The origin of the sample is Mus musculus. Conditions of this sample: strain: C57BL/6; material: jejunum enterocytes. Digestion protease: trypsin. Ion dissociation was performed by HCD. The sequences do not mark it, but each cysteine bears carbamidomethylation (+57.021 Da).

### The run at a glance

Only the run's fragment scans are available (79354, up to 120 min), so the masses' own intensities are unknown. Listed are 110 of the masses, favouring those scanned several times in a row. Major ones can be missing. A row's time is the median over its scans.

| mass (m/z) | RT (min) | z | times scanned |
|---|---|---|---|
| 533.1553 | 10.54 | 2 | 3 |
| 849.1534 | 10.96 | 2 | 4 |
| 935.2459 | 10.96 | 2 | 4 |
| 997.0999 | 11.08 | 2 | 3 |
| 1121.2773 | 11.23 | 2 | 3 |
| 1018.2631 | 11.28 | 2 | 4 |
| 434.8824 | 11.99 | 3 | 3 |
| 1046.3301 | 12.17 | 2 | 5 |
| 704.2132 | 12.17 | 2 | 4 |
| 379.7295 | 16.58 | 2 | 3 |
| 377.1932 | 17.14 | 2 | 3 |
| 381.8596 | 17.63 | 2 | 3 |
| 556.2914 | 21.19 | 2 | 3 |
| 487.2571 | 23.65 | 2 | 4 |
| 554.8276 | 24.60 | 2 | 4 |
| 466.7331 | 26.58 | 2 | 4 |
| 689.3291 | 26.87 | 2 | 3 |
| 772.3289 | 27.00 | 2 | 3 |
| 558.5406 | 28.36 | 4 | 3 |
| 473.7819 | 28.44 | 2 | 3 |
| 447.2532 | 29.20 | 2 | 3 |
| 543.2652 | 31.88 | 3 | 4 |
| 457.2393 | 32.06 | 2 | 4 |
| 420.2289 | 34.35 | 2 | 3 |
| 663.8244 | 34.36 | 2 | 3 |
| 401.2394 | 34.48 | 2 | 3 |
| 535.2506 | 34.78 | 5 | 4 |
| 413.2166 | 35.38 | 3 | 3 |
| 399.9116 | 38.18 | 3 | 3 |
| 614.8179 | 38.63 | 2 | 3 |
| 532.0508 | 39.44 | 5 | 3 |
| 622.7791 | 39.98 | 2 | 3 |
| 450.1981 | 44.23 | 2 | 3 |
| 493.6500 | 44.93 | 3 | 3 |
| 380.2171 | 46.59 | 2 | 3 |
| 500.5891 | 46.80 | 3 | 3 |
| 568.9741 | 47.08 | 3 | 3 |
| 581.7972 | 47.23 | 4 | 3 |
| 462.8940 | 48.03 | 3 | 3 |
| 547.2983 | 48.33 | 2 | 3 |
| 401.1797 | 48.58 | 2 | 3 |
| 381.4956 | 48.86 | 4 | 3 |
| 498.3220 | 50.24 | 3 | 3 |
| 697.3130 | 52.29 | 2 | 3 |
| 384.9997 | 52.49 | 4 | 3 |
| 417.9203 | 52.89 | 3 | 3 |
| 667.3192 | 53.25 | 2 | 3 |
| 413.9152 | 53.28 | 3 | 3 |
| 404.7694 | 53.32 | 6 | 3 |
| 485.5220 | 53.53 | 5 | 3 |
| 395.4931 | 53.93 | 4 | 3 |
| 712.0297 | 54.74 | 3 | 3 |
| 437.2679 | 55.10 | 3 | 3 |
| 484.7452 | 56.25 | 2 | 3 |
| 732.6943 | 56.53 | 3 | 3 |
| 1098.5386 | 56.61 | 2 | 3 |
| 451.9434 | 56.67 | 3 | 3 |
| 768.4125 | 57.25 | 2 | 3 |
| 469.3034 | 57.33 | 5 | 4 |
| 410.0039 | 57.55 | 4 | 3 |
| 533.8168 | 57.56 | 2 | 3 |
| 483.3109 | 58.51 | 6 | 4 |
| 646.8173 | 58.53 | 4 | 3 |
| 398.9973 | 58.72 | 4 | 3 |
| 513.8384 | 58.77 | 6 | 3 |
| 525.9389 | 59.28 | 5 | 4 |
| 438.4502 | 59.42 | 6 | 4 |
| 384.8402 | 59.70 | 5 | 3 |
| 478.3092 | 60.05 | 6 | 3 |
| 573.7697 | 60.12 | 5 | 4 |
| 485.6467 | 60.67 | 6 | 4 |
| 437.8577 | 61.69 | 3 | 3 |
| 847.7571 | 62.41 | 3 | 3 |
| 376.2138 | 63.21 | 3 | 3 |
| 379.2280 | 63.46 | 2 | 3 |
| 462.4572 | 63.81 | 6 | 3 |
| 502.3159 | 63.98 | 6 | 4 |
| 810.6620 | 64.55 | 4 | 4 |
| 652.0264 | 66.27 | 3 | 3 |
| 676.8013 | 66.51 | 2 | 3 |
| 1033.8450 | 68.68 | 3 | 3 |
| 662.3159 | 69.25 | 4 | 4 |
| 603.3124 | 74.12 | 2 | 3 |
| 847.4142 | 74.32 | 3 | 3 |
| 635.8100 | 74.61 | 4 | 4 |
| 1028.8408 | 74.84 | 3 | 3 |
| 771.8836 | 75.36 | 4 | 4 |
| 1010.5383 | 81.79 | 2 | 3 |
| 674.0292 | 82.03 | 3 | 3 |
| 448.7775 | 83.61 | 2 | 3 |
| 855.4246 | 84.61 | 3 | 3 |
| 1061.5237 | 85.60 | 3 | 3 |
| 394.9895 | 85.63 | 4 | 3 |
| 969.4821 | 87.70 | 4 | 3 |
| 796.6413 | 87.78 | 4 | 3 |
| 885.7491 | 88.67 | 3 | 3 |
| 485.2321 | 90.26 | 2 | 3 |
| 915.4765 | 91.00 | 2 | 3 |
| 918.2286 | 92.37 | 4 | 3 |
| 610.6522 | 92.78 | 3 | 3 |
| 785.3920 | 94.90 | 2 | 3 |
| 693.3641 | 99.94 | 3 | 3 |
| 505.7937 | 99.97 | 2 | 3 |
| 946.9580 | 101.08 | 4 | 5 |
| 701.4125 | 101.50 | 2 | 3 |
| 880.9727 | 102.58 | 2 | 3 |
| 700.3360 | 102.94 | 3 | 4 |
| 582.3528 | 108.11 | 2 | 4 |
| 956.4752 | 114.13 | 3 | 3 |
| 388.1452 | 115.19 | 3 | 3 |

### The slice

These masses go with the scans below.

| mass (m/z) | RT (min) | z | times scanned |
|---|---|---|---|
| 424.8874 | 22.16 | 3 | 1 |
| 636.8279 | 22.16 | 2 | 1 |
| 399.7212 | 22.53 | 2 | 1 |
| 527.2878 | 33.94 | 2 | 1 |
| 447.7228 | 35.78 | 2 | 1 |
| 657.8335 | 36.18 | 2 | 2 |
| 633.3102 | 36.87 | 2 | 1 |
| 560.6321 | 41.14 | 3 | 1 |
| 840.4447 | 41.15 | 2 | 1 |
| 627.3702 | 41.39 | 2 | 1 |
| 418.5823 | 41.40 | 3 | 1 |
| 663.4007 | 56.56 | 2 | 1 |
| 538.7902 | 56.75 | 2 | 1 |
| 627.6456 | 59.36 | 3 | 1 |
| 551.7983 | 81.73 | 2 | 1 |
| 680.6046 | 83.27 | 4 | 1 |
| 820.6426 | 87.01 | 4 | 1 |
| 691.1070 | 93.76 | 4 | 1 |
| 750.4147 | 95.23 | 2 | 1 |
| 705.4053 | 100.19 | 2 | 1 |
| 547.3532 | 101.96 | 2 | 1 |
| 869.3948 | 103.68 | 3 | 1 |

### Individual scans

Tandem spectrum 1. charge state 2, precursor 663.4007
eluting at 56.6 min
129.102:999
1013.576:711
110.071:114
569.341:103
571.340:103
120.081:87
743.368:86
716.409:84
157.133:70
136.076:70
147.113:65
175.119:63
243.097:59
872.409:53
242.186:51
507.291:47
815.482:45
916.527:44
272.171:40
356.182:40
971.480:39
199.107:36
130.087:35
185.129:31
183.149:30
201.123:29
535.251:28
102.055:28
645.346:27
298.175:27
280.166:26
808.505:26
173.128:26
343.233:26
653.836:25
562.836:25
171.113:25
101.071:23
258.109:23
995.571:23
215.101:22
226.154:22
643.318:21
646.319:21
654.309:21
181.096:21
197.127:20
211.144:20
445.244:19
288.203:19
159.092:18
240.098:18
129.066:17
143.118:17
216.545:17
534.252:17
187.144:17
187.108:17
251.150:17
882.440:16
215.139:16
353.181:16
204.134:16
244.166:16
Labelled peaks: 175.119 (y1), 272.171 (y2), 569.341 (y5), 716.409 (y6), 815.482 (y7), 916.527 (y8), 1013.576 (y9), 507.291 (y9^2), 571.340 (y10^2), 185.129 (b2), 995.571 (y9-H2O), 157.133 (a2), 280.166 (int. PTV-H2O), 298.175 (int. PTV), 445.244 (int. PTVF), 120.081 (immonium F)
Suggested sequence: ALKPTVFPTVPR [very high, 99%]

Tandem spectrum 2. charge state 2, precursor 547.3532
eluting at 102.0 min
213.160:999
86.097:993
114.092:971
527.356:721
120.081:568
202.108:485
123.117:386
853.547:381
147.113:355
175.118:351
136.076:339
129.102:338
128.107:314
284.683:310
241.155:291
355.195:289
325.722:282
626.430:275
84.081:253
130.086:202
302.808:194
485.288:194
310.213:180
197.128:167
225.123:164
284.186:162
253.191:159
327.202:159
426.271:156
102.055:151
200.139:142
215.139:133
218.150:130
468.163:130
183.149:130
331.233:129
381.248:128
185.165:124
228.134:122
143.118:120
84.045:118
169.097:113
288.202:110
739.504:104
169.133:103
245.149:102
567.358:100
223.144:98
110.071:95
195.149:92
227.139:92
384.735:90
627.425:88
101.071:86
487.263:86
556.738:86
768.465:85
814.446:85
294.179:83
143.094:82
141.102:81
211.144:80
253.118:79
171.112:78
Labelled peaks: 147.113 (y1), 218.150 (y2), 331.233 (y3), 527.356 (y5), 626.430 (y6), 739.504 (y7), 853.547 (y8), 241.155 (b2), 355.195 (b3), 567.358 (b5), 129.102 (y1-H2O), 130.086 (y1-NH3), 200.139 (y2-H2O), 223.144 (b2-H2O), 114.092 (a1), 213.160 (a2), 327.202 (a3), 169.133 (int. VP-CO), 197.128 (int. VP), 228.134 (int. NI), 310.213 (int. IVP), 381.248 (int. PVIA), 426.271 (int. VNIV), 84.081 (immonium K-NH3), 86.097 (immonium L/I)
Suggested sequence: [Acetyl]-VVNIVPVIAK [moderate, 80%]

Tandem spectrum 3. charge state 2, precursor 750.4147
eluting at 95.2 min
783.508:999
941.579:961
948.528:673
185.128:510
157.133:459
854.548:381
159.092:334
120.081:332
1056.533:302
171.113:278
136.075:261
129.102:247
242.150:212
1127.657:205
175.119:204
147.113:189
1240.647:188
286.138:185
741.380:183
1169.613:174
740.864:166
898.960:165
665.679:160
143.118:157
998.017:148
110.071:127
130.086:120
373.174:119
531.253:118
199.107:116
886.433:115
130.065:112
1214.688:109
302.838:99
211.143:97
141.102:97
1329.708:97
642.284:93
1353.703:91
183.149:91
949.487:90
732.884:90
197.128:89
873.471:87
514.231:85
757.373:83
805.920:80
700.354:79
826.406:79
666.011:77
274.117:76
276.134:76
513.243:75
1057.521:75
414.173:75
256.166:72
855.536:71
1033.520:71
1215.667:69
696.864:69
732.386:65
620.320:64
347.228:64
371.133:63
Labelled peaks: 175.119 (y1), 783.508 (y7), 854.548 (y8), 941.579 (y9), 1127.657 (y10), 1214.688 (y11), 1329.708 (y12), 171.113 (b2), 286.138 (b3), 373.174 (b4), 143.118 (a2), 159.092 (immonium W)
Suggested sequence: VADSWSAPILTLAR [very high, 99%]

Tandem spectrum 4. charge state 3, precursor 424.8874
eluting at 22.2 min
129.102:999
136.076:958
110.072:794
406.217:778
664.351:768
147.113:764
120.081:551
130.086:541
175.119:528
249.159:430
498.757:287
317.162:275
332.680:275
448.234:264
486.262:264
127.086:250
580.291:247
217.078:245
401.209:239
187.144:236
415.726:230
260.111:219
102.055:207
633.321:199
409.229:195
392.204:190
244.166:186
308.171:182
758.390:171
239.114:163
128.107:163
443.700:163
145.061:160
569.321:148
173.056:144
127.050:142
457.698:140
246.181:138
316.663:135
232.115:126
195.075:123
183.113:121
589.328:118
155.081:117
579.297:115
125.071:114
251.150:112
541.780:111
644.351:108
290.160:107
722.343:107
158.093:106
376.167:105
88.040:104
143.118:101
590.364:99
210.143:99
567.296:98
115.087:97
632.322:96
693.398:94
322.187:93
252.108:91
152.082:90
Labelled peaks: 147.113 (y1), 246.181 (y2), 644.351 (y5), 758.390 (y6), 448.234 (y7^2), 498.757 (y8^2), 580.291 (y9^2), 129.102 (y1-H2O), 130.086 (y1-NH3), 249.159 (a2), 110.072 (immonium H), 120.081 (immonium F), 136.076 (immonium Y)
Suggested sequence: LYTHNHNFVK [very high, 99%]

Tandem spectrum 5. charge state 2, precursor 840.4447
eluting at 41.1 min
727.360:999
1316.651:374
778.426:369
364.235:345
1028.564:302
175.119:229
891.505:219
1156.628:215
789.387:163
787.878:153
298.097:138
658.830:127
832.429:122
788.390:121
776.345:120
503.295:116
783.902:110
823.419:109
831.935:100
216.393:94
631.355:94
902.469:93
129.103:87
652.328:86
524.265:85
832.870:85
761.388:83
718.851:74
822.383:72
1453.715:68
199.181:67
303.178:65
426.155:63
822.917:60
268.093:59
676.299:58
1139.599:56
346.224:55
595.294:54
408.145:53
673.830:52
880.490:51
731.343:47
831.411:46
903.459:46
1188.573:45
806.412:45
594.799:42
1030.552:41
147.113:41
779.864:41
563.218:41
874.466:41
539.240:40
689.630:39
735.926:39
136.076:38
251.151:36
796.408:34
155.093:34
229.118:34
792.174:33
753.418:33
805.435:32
Labelled peaks: 175.119 (y1), 303.178 (y2), 503.295 (y4), 631.355 (y5), 778.426 (y6), 891.505 (y7), 1028.564 (y8), 1156.628 (y9), 1316.651 (y10), 658.830 (y10^2), 1453.715 (y11), 727.360 (y11^2), 783.902 (y12^2), 364.235 (b3), 524.265 (b4), 652.328 (b5), 789.387 (b6), 902.469 (b7), 761.388 (y6-NH3), 1139.599 (y9-NH3), 718.851 (y11-NH3^2), 346.224 (b3-H2O), 199.181 (a2), 831.935 (precursor-NH3^2), 251.151 (int. IH), 298.097 (int. HC), 426.155 (int. HCQ), 539.240 (int. IHCQ), 563.218 (int. HCQH), 832.429 (precursor-NH3^2 iso1)
Suggested sequence: LIHCQHIFQSIQR [very high, 99%]

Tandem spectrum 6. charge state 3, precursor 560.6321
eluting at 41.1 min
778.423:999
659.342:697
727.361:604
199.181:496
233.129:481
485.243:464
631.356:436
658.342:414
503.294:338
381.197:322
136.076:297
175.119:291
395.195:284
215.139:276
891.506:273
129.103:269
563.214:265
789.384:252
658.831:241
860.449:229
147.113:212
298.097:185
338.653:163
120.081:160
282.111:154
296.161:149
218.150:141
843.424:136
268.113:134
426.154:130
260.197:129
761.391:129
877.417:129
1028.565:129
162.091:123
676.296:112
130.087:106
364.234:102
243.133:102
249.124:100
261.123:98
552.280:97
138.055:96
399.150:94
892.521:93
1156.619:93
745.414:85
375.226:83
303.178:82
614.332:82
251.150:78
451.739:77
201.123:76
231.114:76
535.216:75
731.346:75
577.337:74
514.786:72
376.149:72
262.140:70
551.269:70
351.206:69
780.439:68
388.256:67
Same neutral mass as scan 5, at another charge and at about the same time. Shared peaks include scan 5's y4, y5, y6, y7, y8, y9, y10^2 and y11^2.
Labelled peaks: 175.119 (y1), 303.178 (y2), 503.294 (y4), 631.356 (y5), 778.423 (y6), 891.506 (y7), 1028.565 (y8), 514.786 (y8^2), 1156.619 (y9), 658.831 (y10^2), 727.361 (y11^2), 485.243 (y11^3), 364.234 (b3), 789.384 (b6), 395.195 (b6^2), 451.739 (b7^2), 614.332 (y5-NH3), 761.391 (y6-NH3), 381.197 (y6-NH3^2), 199.181 (a2), 201.123 (int. SI), 251.150 (int. IH), 298.097 (int. HC), 426.154 (int. HCQ), 563.214 (int. HCQH), 120.081 (immonium F)
Suggested sequence: LIHCQHIFQSIQR [very high, 99%]

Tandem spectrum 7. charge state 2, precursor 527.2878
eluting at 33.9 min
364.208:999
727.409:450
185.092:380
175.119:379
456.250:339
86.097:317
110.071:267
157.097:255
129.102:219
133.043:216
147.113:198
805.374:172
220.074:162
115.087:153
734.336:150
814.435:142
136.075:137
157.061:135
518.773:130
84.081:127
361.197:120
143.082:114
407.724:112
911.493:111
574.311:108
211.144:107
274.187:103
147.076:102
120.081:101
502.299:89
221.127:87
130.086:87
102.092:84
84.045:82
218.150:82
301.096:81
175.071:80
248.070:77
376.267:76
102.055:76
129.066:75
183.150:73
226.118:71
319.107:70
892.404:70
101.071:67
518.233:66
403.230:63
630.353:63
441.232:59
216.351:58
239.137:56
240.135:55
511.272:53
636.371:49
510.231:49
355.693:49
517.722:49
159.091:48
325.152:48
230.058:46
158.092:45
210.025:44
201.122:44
Labelled peaks: 175.119 (y1), 274.187 (y2), 403.230 (y3), 502.299 (y4), 630.353 (y5), 727.409 (y6), 364.208 (y6^2), 814.435 (y7), 407.724 (y7^2), 911.493 (y8), 456.250 (y8^2), 143.082 (b2), 240.135 (b3), 158.092 (y1-NH3), 355.693 (y6-NH3^2), 115.087 (a2), 518.773 (precursor-NH3^2), 84.045 (immonium E-H2O), 101.071 (immonium Q), 102.055 (immonium E)
Suggested sequence: AAPSPQVEVR [very high, 99%]

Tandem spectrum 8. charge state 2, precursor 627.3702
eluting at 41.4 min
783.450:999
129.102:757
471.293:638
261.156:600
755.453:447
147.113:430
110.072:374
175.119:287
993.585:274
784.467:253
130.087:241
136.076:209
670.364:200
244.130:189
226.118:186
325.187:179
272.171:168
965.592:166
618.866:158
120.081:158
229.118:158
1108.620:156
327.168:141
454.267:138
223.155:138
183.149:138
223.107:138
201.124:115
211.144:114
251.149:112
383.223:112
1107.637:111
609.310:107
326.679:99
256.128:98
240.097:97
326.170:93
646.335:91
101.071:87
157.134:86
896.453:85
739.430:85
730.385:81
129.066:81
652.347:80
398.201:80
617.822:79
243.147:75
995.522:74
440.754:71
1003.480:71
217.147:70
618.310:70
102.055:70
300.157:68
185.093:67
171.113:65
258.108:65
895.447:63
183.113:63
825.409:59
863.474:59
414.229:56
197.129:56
Labelled peaks: 147.113 (y1), 261.156 (y2), 471.293 (y4), 670.364 (b6), 783.450 (b7), 440.754 (b8^2), 993.585 (b9), 1107.637 (b10), 129.102 (y1-H2O), 130.087 (y1-NH3), 243.147 (y2-H2O), 244.130 (y2-NH3), 454.267 (y4-NH3), 652.347 (b6-H2O), 326.679 (b6-H2O^2), 383.223 (b7-H2O^2), 863.474 (b8-NH3), 755.453 (a7), 965.592 (a9), 183.149 (int. LP-CO), 211.144 (int. LP), 325.187 (int. PLN), 101.071 (immonium Q)
Suggested sequence: RQGNLTLPLNK [very high, 99%]

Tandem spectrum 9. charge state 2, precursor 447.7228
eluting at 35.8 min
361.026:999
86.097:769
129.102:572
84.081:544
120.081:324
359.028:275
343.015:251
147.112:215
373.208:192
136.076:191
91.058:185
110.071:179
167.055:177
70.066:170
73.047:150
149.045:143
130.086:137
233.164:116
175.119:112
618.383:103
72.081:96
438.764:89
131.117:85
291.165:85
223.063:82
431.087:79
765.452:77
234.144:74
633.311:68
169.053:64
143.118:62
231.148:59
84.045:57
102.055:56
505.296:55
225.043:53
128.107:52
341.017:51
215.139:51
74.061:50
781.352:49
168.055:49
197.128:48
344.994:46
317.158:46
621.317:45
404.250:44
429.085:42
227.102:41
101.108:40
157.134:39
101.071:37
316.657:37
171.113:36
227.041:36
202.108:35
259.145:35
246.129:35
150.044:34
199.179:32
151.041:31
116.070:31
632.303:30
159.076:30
Labelled peaks: 147.112 (y1), 373.208 (y3), 621.317 (y5), 781.352 (y6), 129.102 (y1-H2O), 130.086 (y1-NH3), 246.129 (a2), 70.066 (immonium P), 74.061 (immonium T), 84.045 (immonium E-H2O), 84.081 (immonium K-NH3), 86.097 (immonium L/I), 101.108 (immonium K), 102.055 (immonium E), 120.081 (immonium F)
Suggested sequence: ICTFPEK [high, 95%]
Looks chimeric with: KFLTLGSK (2+, m/z 447.28): 234.144 (y2), 291.165 (y3), 404.250 (y4), 505.296 (y5), 618.383 (y6), 765.452 (y7)

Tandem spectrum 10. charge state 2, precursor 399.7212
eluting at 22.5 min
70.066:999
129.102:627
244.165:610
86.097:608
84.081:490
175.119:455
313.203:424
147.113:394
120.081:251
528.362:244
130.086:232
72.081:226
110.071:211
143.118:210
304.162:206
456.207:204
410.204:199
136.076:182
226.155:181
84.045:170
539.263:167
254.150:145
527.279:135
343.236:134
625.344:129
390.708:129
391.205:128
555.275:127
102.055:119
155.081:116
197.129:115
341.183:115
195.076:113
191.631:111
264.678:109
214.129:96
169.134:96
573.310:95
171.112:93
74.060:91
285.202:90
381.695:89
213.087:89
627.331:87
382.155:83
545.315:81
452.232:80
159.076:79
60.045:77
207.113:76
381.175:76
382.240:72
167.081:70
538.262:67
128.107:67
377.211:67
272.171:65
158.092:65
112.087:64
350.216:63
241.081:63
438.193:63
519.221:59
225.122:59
Labelled peaks: 147.113 (y1), 244.165 (y2), 343.236 (y3), 84.045 (b1), 341.183 (b3), 456.207 (b4), 555.275 (b5), 129.102 (y1-H2O), 130.086 (y1-NH3), 226.155 (y2-H2O), 438.193 (b4-H2O), 527.279 (a5), 391.205 (precursor-NH3^2), 70.066 (immonium P), 72.081 (immonium V), 84.081 (immonium K-NH3), 102.055 (immonium E)
Suggested sequence: [Delta:H(2)C(2)]-GKEDVPK [high, 85%]

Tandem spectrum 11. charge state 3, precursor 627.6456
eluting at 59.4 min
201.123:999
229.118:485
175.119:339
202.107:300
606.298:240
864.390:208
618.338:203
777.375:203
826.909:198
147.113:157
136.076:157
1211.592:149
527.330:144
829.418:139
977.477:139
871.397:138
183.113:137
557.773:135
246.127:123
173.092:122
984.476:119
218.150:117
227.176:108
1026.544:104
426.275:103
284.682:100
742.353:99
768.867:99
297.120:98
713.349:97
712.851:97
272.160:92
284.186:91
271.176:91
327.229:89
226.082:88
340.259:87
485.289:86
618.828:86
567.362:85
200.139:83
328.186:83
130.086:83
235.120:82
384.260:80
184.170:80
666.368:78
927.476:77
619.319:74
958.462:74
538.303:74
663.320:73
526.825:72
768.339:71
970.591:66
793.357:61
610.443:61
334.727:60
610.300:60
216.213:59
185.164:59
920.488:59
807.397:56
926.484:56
Labelled peaks: 147.113 (y1), 218.150 (y2), 793.357 (y7), 864.390 (y8), 977.477 (y9), 557.773 (y10^2), 1211.592 (y11), 606.298 (y11^2), 663.320 (y12^2), 712.851 (y13^2), 777.375 (y14^2), 826.909 (y15^2), 229.118 (b2), 328.186 (b3), 130.086 (y1-NH3), 200.139 (y2-H2O), 768.867 (y14-NH3^2), 201.123 (a2), 173.092 (int. AT), 235.120 (int. PH), 713.349 (y13^2 iso1)
Suggested sequence: DLVEVNPHLATSEEEAK [very high, 99%]

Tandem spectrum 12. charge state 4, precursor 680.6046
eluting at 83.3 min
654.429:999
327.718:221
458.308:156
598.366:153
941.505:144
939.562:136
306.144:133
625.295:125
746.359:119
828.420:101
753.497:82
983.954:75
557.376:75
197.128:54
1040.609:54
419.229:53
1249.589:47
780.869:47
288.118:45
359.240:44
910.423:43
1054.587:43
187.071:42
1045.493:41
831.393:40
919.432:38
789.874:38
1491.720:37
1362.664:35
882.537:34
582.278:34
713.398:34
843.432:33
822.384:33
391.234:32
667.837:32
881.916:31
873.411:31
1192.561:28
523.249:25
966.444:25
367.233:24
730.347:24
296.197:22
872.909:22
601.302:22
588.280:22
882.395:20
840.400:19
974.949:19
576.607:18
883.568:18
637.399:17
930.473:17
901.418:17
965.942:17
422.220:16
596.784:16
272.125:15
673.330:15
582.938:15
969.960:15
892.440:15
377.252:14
Labelled peaks: 359.240 (y3), 458.308 (y4), 557.376 (y5), 654.429 (y6), 327.718 (y6^2), 753.497 (y7), 377.252 (y7^2), 882.537 (y8), 939.562 (y9), 1040.609 (y10), 730.347 (b6), 843.432 (b7), 422.220 (b7^2), 930.473 (b8), 1045.493 (b9), 523.249 (b9^2), 1192.561 (b10), 596.784 (b10^2), 1249.589 (b11), 625.295 (b11^2), 1362.664 (b12), 1491.720 (b13), 746.359 (b13^2), 789.874 (b14^2), 840.400 (b15^2), 919.432 (b17^2), 983.954 (b18^2), 637.399 (y6-NH3), 673.330 (b12-NH3^2), 780.869 (b14-H2O^2), 831.393 (b15-H2O^2), 881.916 (b16-H2O^2), 910.423 (b17-H2O^2), 974.949 (b18-H2O^2), 187.071 (int. GE), 197.128 (int. VP), 288.118 (int. TGE), 296.197 (int. VPV), 367.233 (int. PVVA)
Suggested sequence: KTFSHELSDFGLESTTGEVPVVAIR [very high, 99%]

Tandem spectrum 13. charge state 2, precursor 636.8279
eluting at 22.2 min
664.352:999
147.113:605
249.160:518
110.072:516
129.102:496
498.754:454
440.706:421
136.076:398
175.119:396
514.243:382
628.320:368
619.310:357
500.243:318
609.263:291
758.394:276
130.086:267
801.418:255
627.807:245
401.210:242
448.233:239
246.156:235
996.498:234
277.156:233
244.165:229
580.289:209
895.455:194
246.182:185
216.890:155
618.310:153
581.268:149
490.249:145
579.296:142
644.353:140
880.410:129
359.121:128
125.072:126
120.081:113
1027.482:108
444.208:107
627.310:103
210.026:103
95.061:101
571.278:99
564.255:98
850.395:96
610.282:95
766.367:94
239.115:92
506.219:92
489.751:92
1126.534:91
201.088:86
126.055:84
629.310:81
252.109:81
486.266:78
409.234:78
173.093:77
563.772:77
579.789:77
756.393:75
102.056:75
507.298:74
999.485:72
The same neutral mass as scan 4, in a different charge state and at about the same time. The peaks in common include that scan's y1, y2, y5, y6, y7^2, y8^2 and y9^2.
Labelled peaks: 147.113 (y1), 246.182 (y2), 507.298 (y4), 644.353 (y5), 758.394 (y6), 895.455 (y7), 448.233 (y7^2), 996.498 (y8), 498.754 (y8^2), 580.289 (y9^2), 277.156 (b2), 629.310 (b5), 766.367 (b6), 880.410 (b7), 440.706 (b7^2), 1027.482 (b8), 514.243 (b8^2), 1126.534 (b9), 563.772 (b9^2), 129.102 (y1-H2O), 130.086 (y1-NH3), 489.751 (y8-H2O^2), 490.249 (y8-NH3^2), 571.278 (y9-H2O^2), 249.160 (a2), 999.485 (a8), 628.320 (precursor-NH3^2), 239.115 (int. TH), 252.109 (int. HN), 110.072 (immonium H), 120.081 (immonium F), 136.076 (immonium Y)
Suggested sequence: LYTHNHNFVK [very high, 99%]

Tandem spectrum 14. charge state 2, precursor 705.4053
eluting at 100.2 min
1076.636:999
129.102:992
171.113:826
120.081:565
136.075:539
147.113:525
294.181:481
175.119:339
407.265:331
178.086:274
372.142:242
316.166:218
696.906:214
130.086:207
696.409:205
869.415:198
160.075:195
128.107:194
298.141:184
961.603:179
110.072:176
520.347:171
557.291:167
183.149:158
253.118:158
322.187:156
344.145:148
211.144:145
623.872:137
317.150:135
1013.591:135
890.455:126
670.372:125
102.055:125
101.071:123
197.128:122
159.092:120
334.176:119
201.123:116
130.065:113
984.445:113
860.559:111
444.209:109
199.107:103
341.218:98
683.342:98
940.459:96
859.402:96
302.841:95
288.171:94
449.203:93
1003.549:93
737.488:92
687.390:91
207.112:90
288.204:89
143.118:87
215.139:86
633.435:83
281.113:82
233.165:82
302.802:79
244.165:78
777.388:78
Labelled peaks: 147.113 (y1), 294.181 (y2), 407.265 (y3), 520.347 (y4), 633.435 (y5), 860.559 (y7), 961.603 (y8), 1076.636 (y9), 334.176 (b2), 449.203 (b3), 890.455 (b7), 1003.549 (b8), 129.102 (y1-H2O), 130.086 (y1-NH3), 316.166 (b2-H2O), 317.150 (b2-NH3), 178.086 (a1), 696.409 (precursor-H2O^2), 341.218 (int. NLL), 444.209 (int. DTNL), 120.081 (immonium F), 136.075 (immonium Y), 696.906 (precursor-H2O^2 iso1)
Suggested sequence: [Acetyl]-YKDTNLLILFK [high, 85%]

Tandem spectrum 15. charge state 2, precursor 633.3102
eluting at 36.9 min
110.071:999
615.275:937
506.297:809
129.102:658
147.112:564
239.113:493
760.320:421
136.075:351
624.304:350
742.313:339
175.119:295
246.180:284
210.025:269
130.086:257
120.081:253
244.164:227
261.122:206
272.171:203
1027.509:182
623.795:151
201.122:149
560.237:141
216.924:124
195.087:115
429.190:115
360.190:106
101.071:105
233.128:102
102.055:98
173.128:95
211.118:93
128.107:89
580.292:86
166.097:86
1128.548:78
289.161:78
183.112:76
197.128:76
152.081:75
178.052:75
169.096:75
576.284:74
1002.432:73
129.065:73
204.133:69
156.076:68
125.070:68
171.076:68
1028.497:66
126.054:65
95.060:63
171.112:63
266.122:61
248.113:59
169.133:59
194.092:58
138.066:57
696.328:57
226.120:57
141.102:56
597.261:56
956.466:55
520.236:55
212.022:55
Labelled peaks: 147.112 (y1), 246.180 (y2), 506.297 (y4), 956.466 (y8), 1027.509 (y9), 1128.548 (y10), 239.113 (b2), 760.320 (b7), 429.190 (b8^2), 129.102 (y1-H2O), 130.086 (y1-NH3), 742.313 (b7-H2O), 1002.432 (b9-H2O), 211.118 (a2), 624.304 (precursor-H2O^2), 233.128 (int. PY-CO), 261.122 (int. PY), 360.190 (int. PYV), 110.071 (immonium H), 120.081 (immonium F), 136.075 (immonium Y)
Suggested sequence: HTASTFDPYVK [very high, 99%]

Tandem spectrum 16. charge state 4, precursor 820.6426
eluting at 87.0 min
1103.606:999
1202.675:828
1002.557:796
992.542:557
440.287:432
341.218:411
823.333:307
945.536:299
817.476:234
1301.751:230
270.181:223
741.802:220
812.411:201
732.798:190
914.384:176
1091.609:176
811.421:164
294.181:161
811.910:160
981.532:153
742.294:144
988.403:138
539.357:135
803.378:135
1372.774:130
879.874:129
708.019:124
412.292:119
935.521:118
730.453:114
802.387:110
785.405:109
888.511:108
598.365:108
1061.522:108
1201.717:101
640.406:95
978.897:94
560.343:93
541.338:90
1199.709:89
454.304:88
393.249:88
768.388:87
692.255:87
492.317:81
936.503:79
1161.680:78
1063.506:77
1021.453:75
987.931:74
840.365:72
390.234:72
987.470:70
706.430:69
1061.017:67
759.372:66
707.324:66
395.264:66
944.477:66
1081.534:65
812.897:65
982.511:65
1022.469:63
Labelled peaks: 294.181 (y2), 393.249 (y3), 492.317 (y4), 935.521 (y8), 992.542 (y9), 1091.609 (y10), 1022.469 (y27^3), 840.365 (b15-NH3^2), 1021.453 (b18-H2O^2)
Suggested sequence: LTPPVQEEM[Oxidation]GHCDSVYLSEVGDTQVVVFK [high, 90%]
Looks chimeric with: GLVAVVTGGASGLGLATAK (2+, m/z 821.48): 270.181 (b3), 341.218 (b4), 390.234 (y4), 440.287 (b5), 539.357 (b6), 560.343 (y6), 640.406 (b7), 817.476 (y9), 888.511 (y10), 945.536 (y11), 1002.557 (y12), 1103.606 (y13), 1202.675 (y14), 1372.774 (y16)

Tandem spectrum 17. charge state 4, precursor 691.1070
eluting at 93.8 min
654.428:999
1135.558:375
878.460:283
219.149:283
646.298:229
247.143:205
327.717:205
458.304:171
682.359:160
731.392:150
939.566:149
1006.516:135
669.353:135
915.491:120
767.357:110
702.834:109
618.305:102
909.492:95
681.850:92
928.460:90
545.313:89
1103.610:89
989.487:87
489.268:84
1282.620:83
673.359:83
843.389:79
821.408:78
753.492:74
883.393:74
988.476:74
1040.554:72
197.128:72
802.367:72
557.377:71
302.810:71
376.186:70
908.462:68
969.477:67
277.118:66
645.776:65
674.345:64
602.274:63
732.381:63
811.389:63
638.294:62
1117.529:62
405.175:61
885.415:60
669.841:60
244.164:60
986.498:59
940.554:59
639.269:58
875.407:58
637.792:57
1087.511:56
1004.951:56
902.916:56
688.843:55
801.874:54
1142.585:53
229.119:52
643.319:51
Labelled peaks: none
Suggested sequence: no reliable match

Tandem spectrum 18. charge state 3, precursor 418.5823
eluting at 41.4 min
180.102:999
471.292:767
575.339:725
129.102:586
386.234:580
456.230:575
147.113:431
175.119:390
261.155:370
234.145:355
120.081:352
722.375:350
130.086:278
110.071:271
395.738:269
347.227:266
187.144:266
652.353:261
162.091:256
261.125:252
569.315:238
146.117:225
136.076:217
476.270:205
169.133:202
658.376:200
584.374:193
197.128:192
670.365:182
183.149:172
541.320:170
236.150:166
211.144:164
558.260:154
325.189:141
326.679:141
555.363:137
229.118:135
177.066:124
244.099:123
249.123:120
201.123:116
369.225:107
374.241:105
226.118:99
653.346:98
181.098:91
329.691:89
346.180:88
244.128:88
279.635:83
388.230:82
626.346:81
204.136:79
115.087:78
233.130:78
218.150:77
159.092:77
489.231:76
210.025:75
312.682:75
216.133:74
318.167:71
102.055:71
The same neutral mass as scan 8, in a different charge state and at about the same time. Shared peaks include scan 8's b6, y1, y2 and y4.
Labelled peaks: 147.113 (y1), 261.155 (y2), 374.241 (y3), 471.292 (y4), 236.150 (y4^2), 584.374 (y5), 456.230 (b4), 569.315 (b5), 670.365 (b6), 129.102 (y1-H2O), 130.086 (y1-NH3), 244.128 (y2-NH3), 652.353 (b6-H2O), 326.679 (b6-H2O^2), 541.320 (a5), 325.189 (int. PLN)
Suggested sequence: RQGNLTLPLNK [very high, 99%]

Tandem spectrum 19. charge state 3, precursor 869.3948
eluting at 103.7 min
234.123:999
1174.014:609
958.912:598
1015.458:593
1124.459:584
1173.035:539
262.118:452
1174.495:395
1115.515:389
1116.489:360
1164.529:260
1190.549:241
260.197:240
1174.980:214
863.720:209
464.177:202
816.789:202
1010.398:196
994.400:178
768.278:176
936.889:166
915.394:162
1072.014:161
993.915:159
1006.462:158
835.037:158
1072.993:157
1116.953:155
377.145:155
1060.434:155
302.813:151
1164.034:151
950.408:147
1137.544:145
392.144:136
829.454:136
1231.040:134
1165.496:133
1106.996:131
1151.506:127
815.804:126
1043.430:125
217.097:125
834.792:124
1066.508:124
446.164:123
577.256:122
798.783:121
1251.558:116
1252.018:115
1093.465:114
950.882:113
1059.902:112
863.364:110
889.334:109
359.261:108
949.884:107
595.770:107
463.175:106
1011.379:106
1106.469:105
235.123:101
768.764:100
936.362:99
Labelled peaks: 260.197 (y2), 359.261 (y3), 915.394 (y16^2), 958.912 (y17^2), 1015.458 (y18^2), 1072.014 (y19^2), 1115.515 (y20^2), 1173.035 (y21^2), 262.118 (b2), 377.145 (b3), 464.177 (b4), 577.256 (b5), 863.364 (y15-NH3^2), 950.408 (y17-NH3^2), 1006.462 (y18-H2O^2), 1106.996 (y20-NH3^2), 1164.034 (y21-H2O^2), 1164.529 (y21-NH3^2), 446.164 (b4-H2O), 234.123 (a2), 863.720 (precursor-NH3^3)
Suggested sequence: NFDSLISSNCTEELENAGVEVLK and a potassium ion in place of a proton (+37.956 Da), position not fixed by the fragments [low, 40%]

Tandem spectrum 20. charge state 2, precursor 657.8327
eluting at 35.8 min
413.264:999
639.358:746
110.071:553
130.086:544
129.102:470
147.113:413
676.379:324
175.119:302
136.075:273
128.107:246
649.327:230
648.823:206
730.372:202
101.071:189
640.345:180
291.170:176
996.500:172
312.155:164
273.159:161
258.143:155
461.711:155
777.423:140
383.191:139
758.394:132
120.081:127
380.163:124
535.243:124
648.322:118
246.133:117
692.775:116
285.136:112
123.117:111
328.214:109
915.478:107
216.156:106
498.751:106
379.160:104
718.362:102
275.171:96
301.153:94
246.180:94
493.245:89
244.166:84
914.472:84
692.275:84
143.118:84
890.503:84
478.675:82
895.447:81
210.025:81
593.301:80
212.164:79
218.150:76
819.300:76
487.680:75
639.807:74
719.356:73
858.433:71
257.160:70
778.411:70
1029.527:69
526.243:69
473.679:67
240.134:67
Against scan 13, this peptide measures about 42.01 Da heavier. Shared peaks include scan 13's y1, y2, y6, y7, y8 and y8^2. Shifted by that mass, divided by the ion's charge: that scan's b7^2 to 461.711, b8^2 to 535.243.
Labelled peaks: 147.113 (y1), 246.180 (y2), 758.394 (y6), 895.447 (y7), 996.500 (y8), 498.751 (y8^2), 461.711 (b7^2), 535.243 (b8^2), 129.102 (y1-H2O), 130.086 (y1-NH3), 301.153 (b2-H2O), 526.243 (b8-H2O^2), 128.107 (a1), 291.170 (a2), 648.823 (precursor-H2O^2), 649.327 (precursor-NH3^2), 110.071 (immonium H), 120.081 (immonium F), 136.075 (immonium Y)
Suggested sequence: [Acetyl]-LYTHNHNFVK [moderate, 75%]

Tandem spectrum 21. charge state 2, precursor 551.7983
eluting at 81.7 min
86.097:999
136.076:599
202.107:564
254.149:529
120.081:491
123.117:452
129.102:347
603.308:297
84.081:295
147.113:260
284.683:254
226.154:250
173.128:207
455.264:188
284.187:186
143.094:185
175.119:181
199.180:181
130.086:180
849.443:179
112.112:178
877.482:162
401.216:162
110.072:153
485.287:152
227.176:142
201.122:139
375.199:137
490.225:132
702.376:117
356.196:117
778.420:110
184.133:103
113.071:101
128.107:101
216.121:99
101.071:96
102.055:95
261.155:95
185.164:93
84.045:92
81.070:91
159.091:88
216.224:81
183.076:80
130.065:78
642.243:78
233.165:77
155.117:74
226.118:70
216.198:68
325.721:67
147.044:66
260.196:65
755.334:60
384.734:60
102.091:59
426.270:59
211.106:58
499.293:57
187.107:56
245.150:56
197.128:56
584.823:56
Labelled peaks: 147.113 (y1), 261.155 (y2), 375.199 (y3), 490.225 (y4), 603.308 (y5), 702.376 (y6), 849.443 (y7), 254.149 (b2), 401.216 (b3), 129.102 (y1-H2O), 130.086 (y1-NH3), 112.112 (a1), 226.154 (a2), 84.081 (immonium K-NH3), 86.097 (immonium L/I), 120.081 (immonium F)
Suggested sequence: [Delta:H(2)C(2)]-INFVIDNNK [high, 85%]

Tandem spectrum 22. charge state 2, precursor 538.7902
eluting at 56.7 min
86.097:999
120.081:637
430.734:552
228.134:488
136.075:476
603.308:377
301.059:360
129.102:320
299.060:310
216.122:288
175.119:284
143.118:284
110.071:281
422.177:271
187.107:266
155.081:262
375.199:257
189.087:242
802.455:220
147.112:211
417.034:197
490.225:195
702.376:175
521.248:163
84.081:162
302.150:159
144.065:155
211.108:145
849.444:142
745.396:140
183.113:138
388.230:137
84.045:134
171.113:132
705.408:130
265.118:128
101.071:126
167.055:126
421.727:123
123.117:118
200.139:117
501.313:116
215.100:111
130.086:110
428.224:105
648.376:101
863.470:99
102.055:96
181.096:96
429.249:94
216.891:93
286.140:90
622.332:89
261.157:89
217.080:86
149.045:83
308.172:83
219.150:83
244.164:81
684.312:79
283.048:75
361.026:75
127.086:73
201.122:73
Compared with scan 21, the neutral mass is about 26.02 Da lighter. Shared peaks include that scan's y1, y2, y4, y5 and y7. Shifted by that mass: that scan's b2 to 228.134, b3 to 375.199.
Labelled peaks: 147.112 (y1), 261.157 (y2), 490.225 (y4), 603.308 (y5), 849.444 (y7), 228.134 (b2), 375.199 (b3), 702.376 (b6), 129.102 (y1-H2O), 130.086 (y1-NH3), 211.108 (b2-NH3), 200.139 (a2), 84.081 (immonium K-NH3), 86.097 (immonium L/I), 120.081 (immonium F)
Suggested sequence: INFVIDNNK [very high, 99%]

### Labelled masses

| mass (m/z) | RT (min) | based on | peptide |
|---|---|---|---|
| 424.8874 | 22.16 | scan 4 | LYTHNHNFVK |
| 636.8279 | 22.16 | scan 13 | LYTHNHNFVK |
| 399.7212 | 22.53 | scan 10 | [Delta:H(2)C(2)]-GKEDVPK |
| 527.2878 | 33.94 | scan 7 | AAPSPQVEVR |
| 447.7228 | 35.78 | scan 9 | ICTFPEK |
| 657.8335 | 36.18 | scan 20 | [Acetyl]-LYTHNHNFVK (uncertain) |
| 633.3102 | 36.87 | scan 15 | HTASTFDPYVK |
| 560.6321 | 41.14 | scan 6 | LIHCQHIFQSIQR |
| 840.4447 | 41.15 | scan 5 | LIHCQHIFQSIQR |
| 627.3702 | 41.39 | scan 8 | RQGNLTLPLNK |
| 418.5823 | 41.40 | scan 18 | RQGNLTLPLNK |
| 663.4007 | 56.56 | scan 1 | ALKPTVFPTVPR |
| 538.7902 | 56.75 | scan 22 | INFVIDNNK |
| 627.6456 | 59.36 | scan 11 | DLVEVNPHLATSEEEAK |
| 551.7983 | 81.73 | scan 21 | [Delta:H(2)C(2)]-INFVIDNNK |
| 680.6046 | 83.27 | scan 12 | KTFSHELSDFGLESTTGEVPVVAIR |
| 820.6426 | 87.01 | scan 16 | LTPPVQEEM[Oxidation]GHCDSVYLSEVGDTQVVVFK |
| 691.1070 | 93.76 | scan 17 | unknown |
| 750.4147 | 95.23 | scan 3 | VADSWSAPILTLAR |
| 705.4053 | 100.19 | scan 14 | [Acetyl]-YKDTNLLILFK |
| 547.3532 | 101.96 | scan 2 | [Acetyl]-VVNIVPVIAK (uncertain) |
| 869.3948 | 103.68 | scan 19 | NFDSLISSNCTEELENAGVEVLK and a potassium ion in place of a proton (+37.956 Da), position not fixed by the fragments (only a guess) |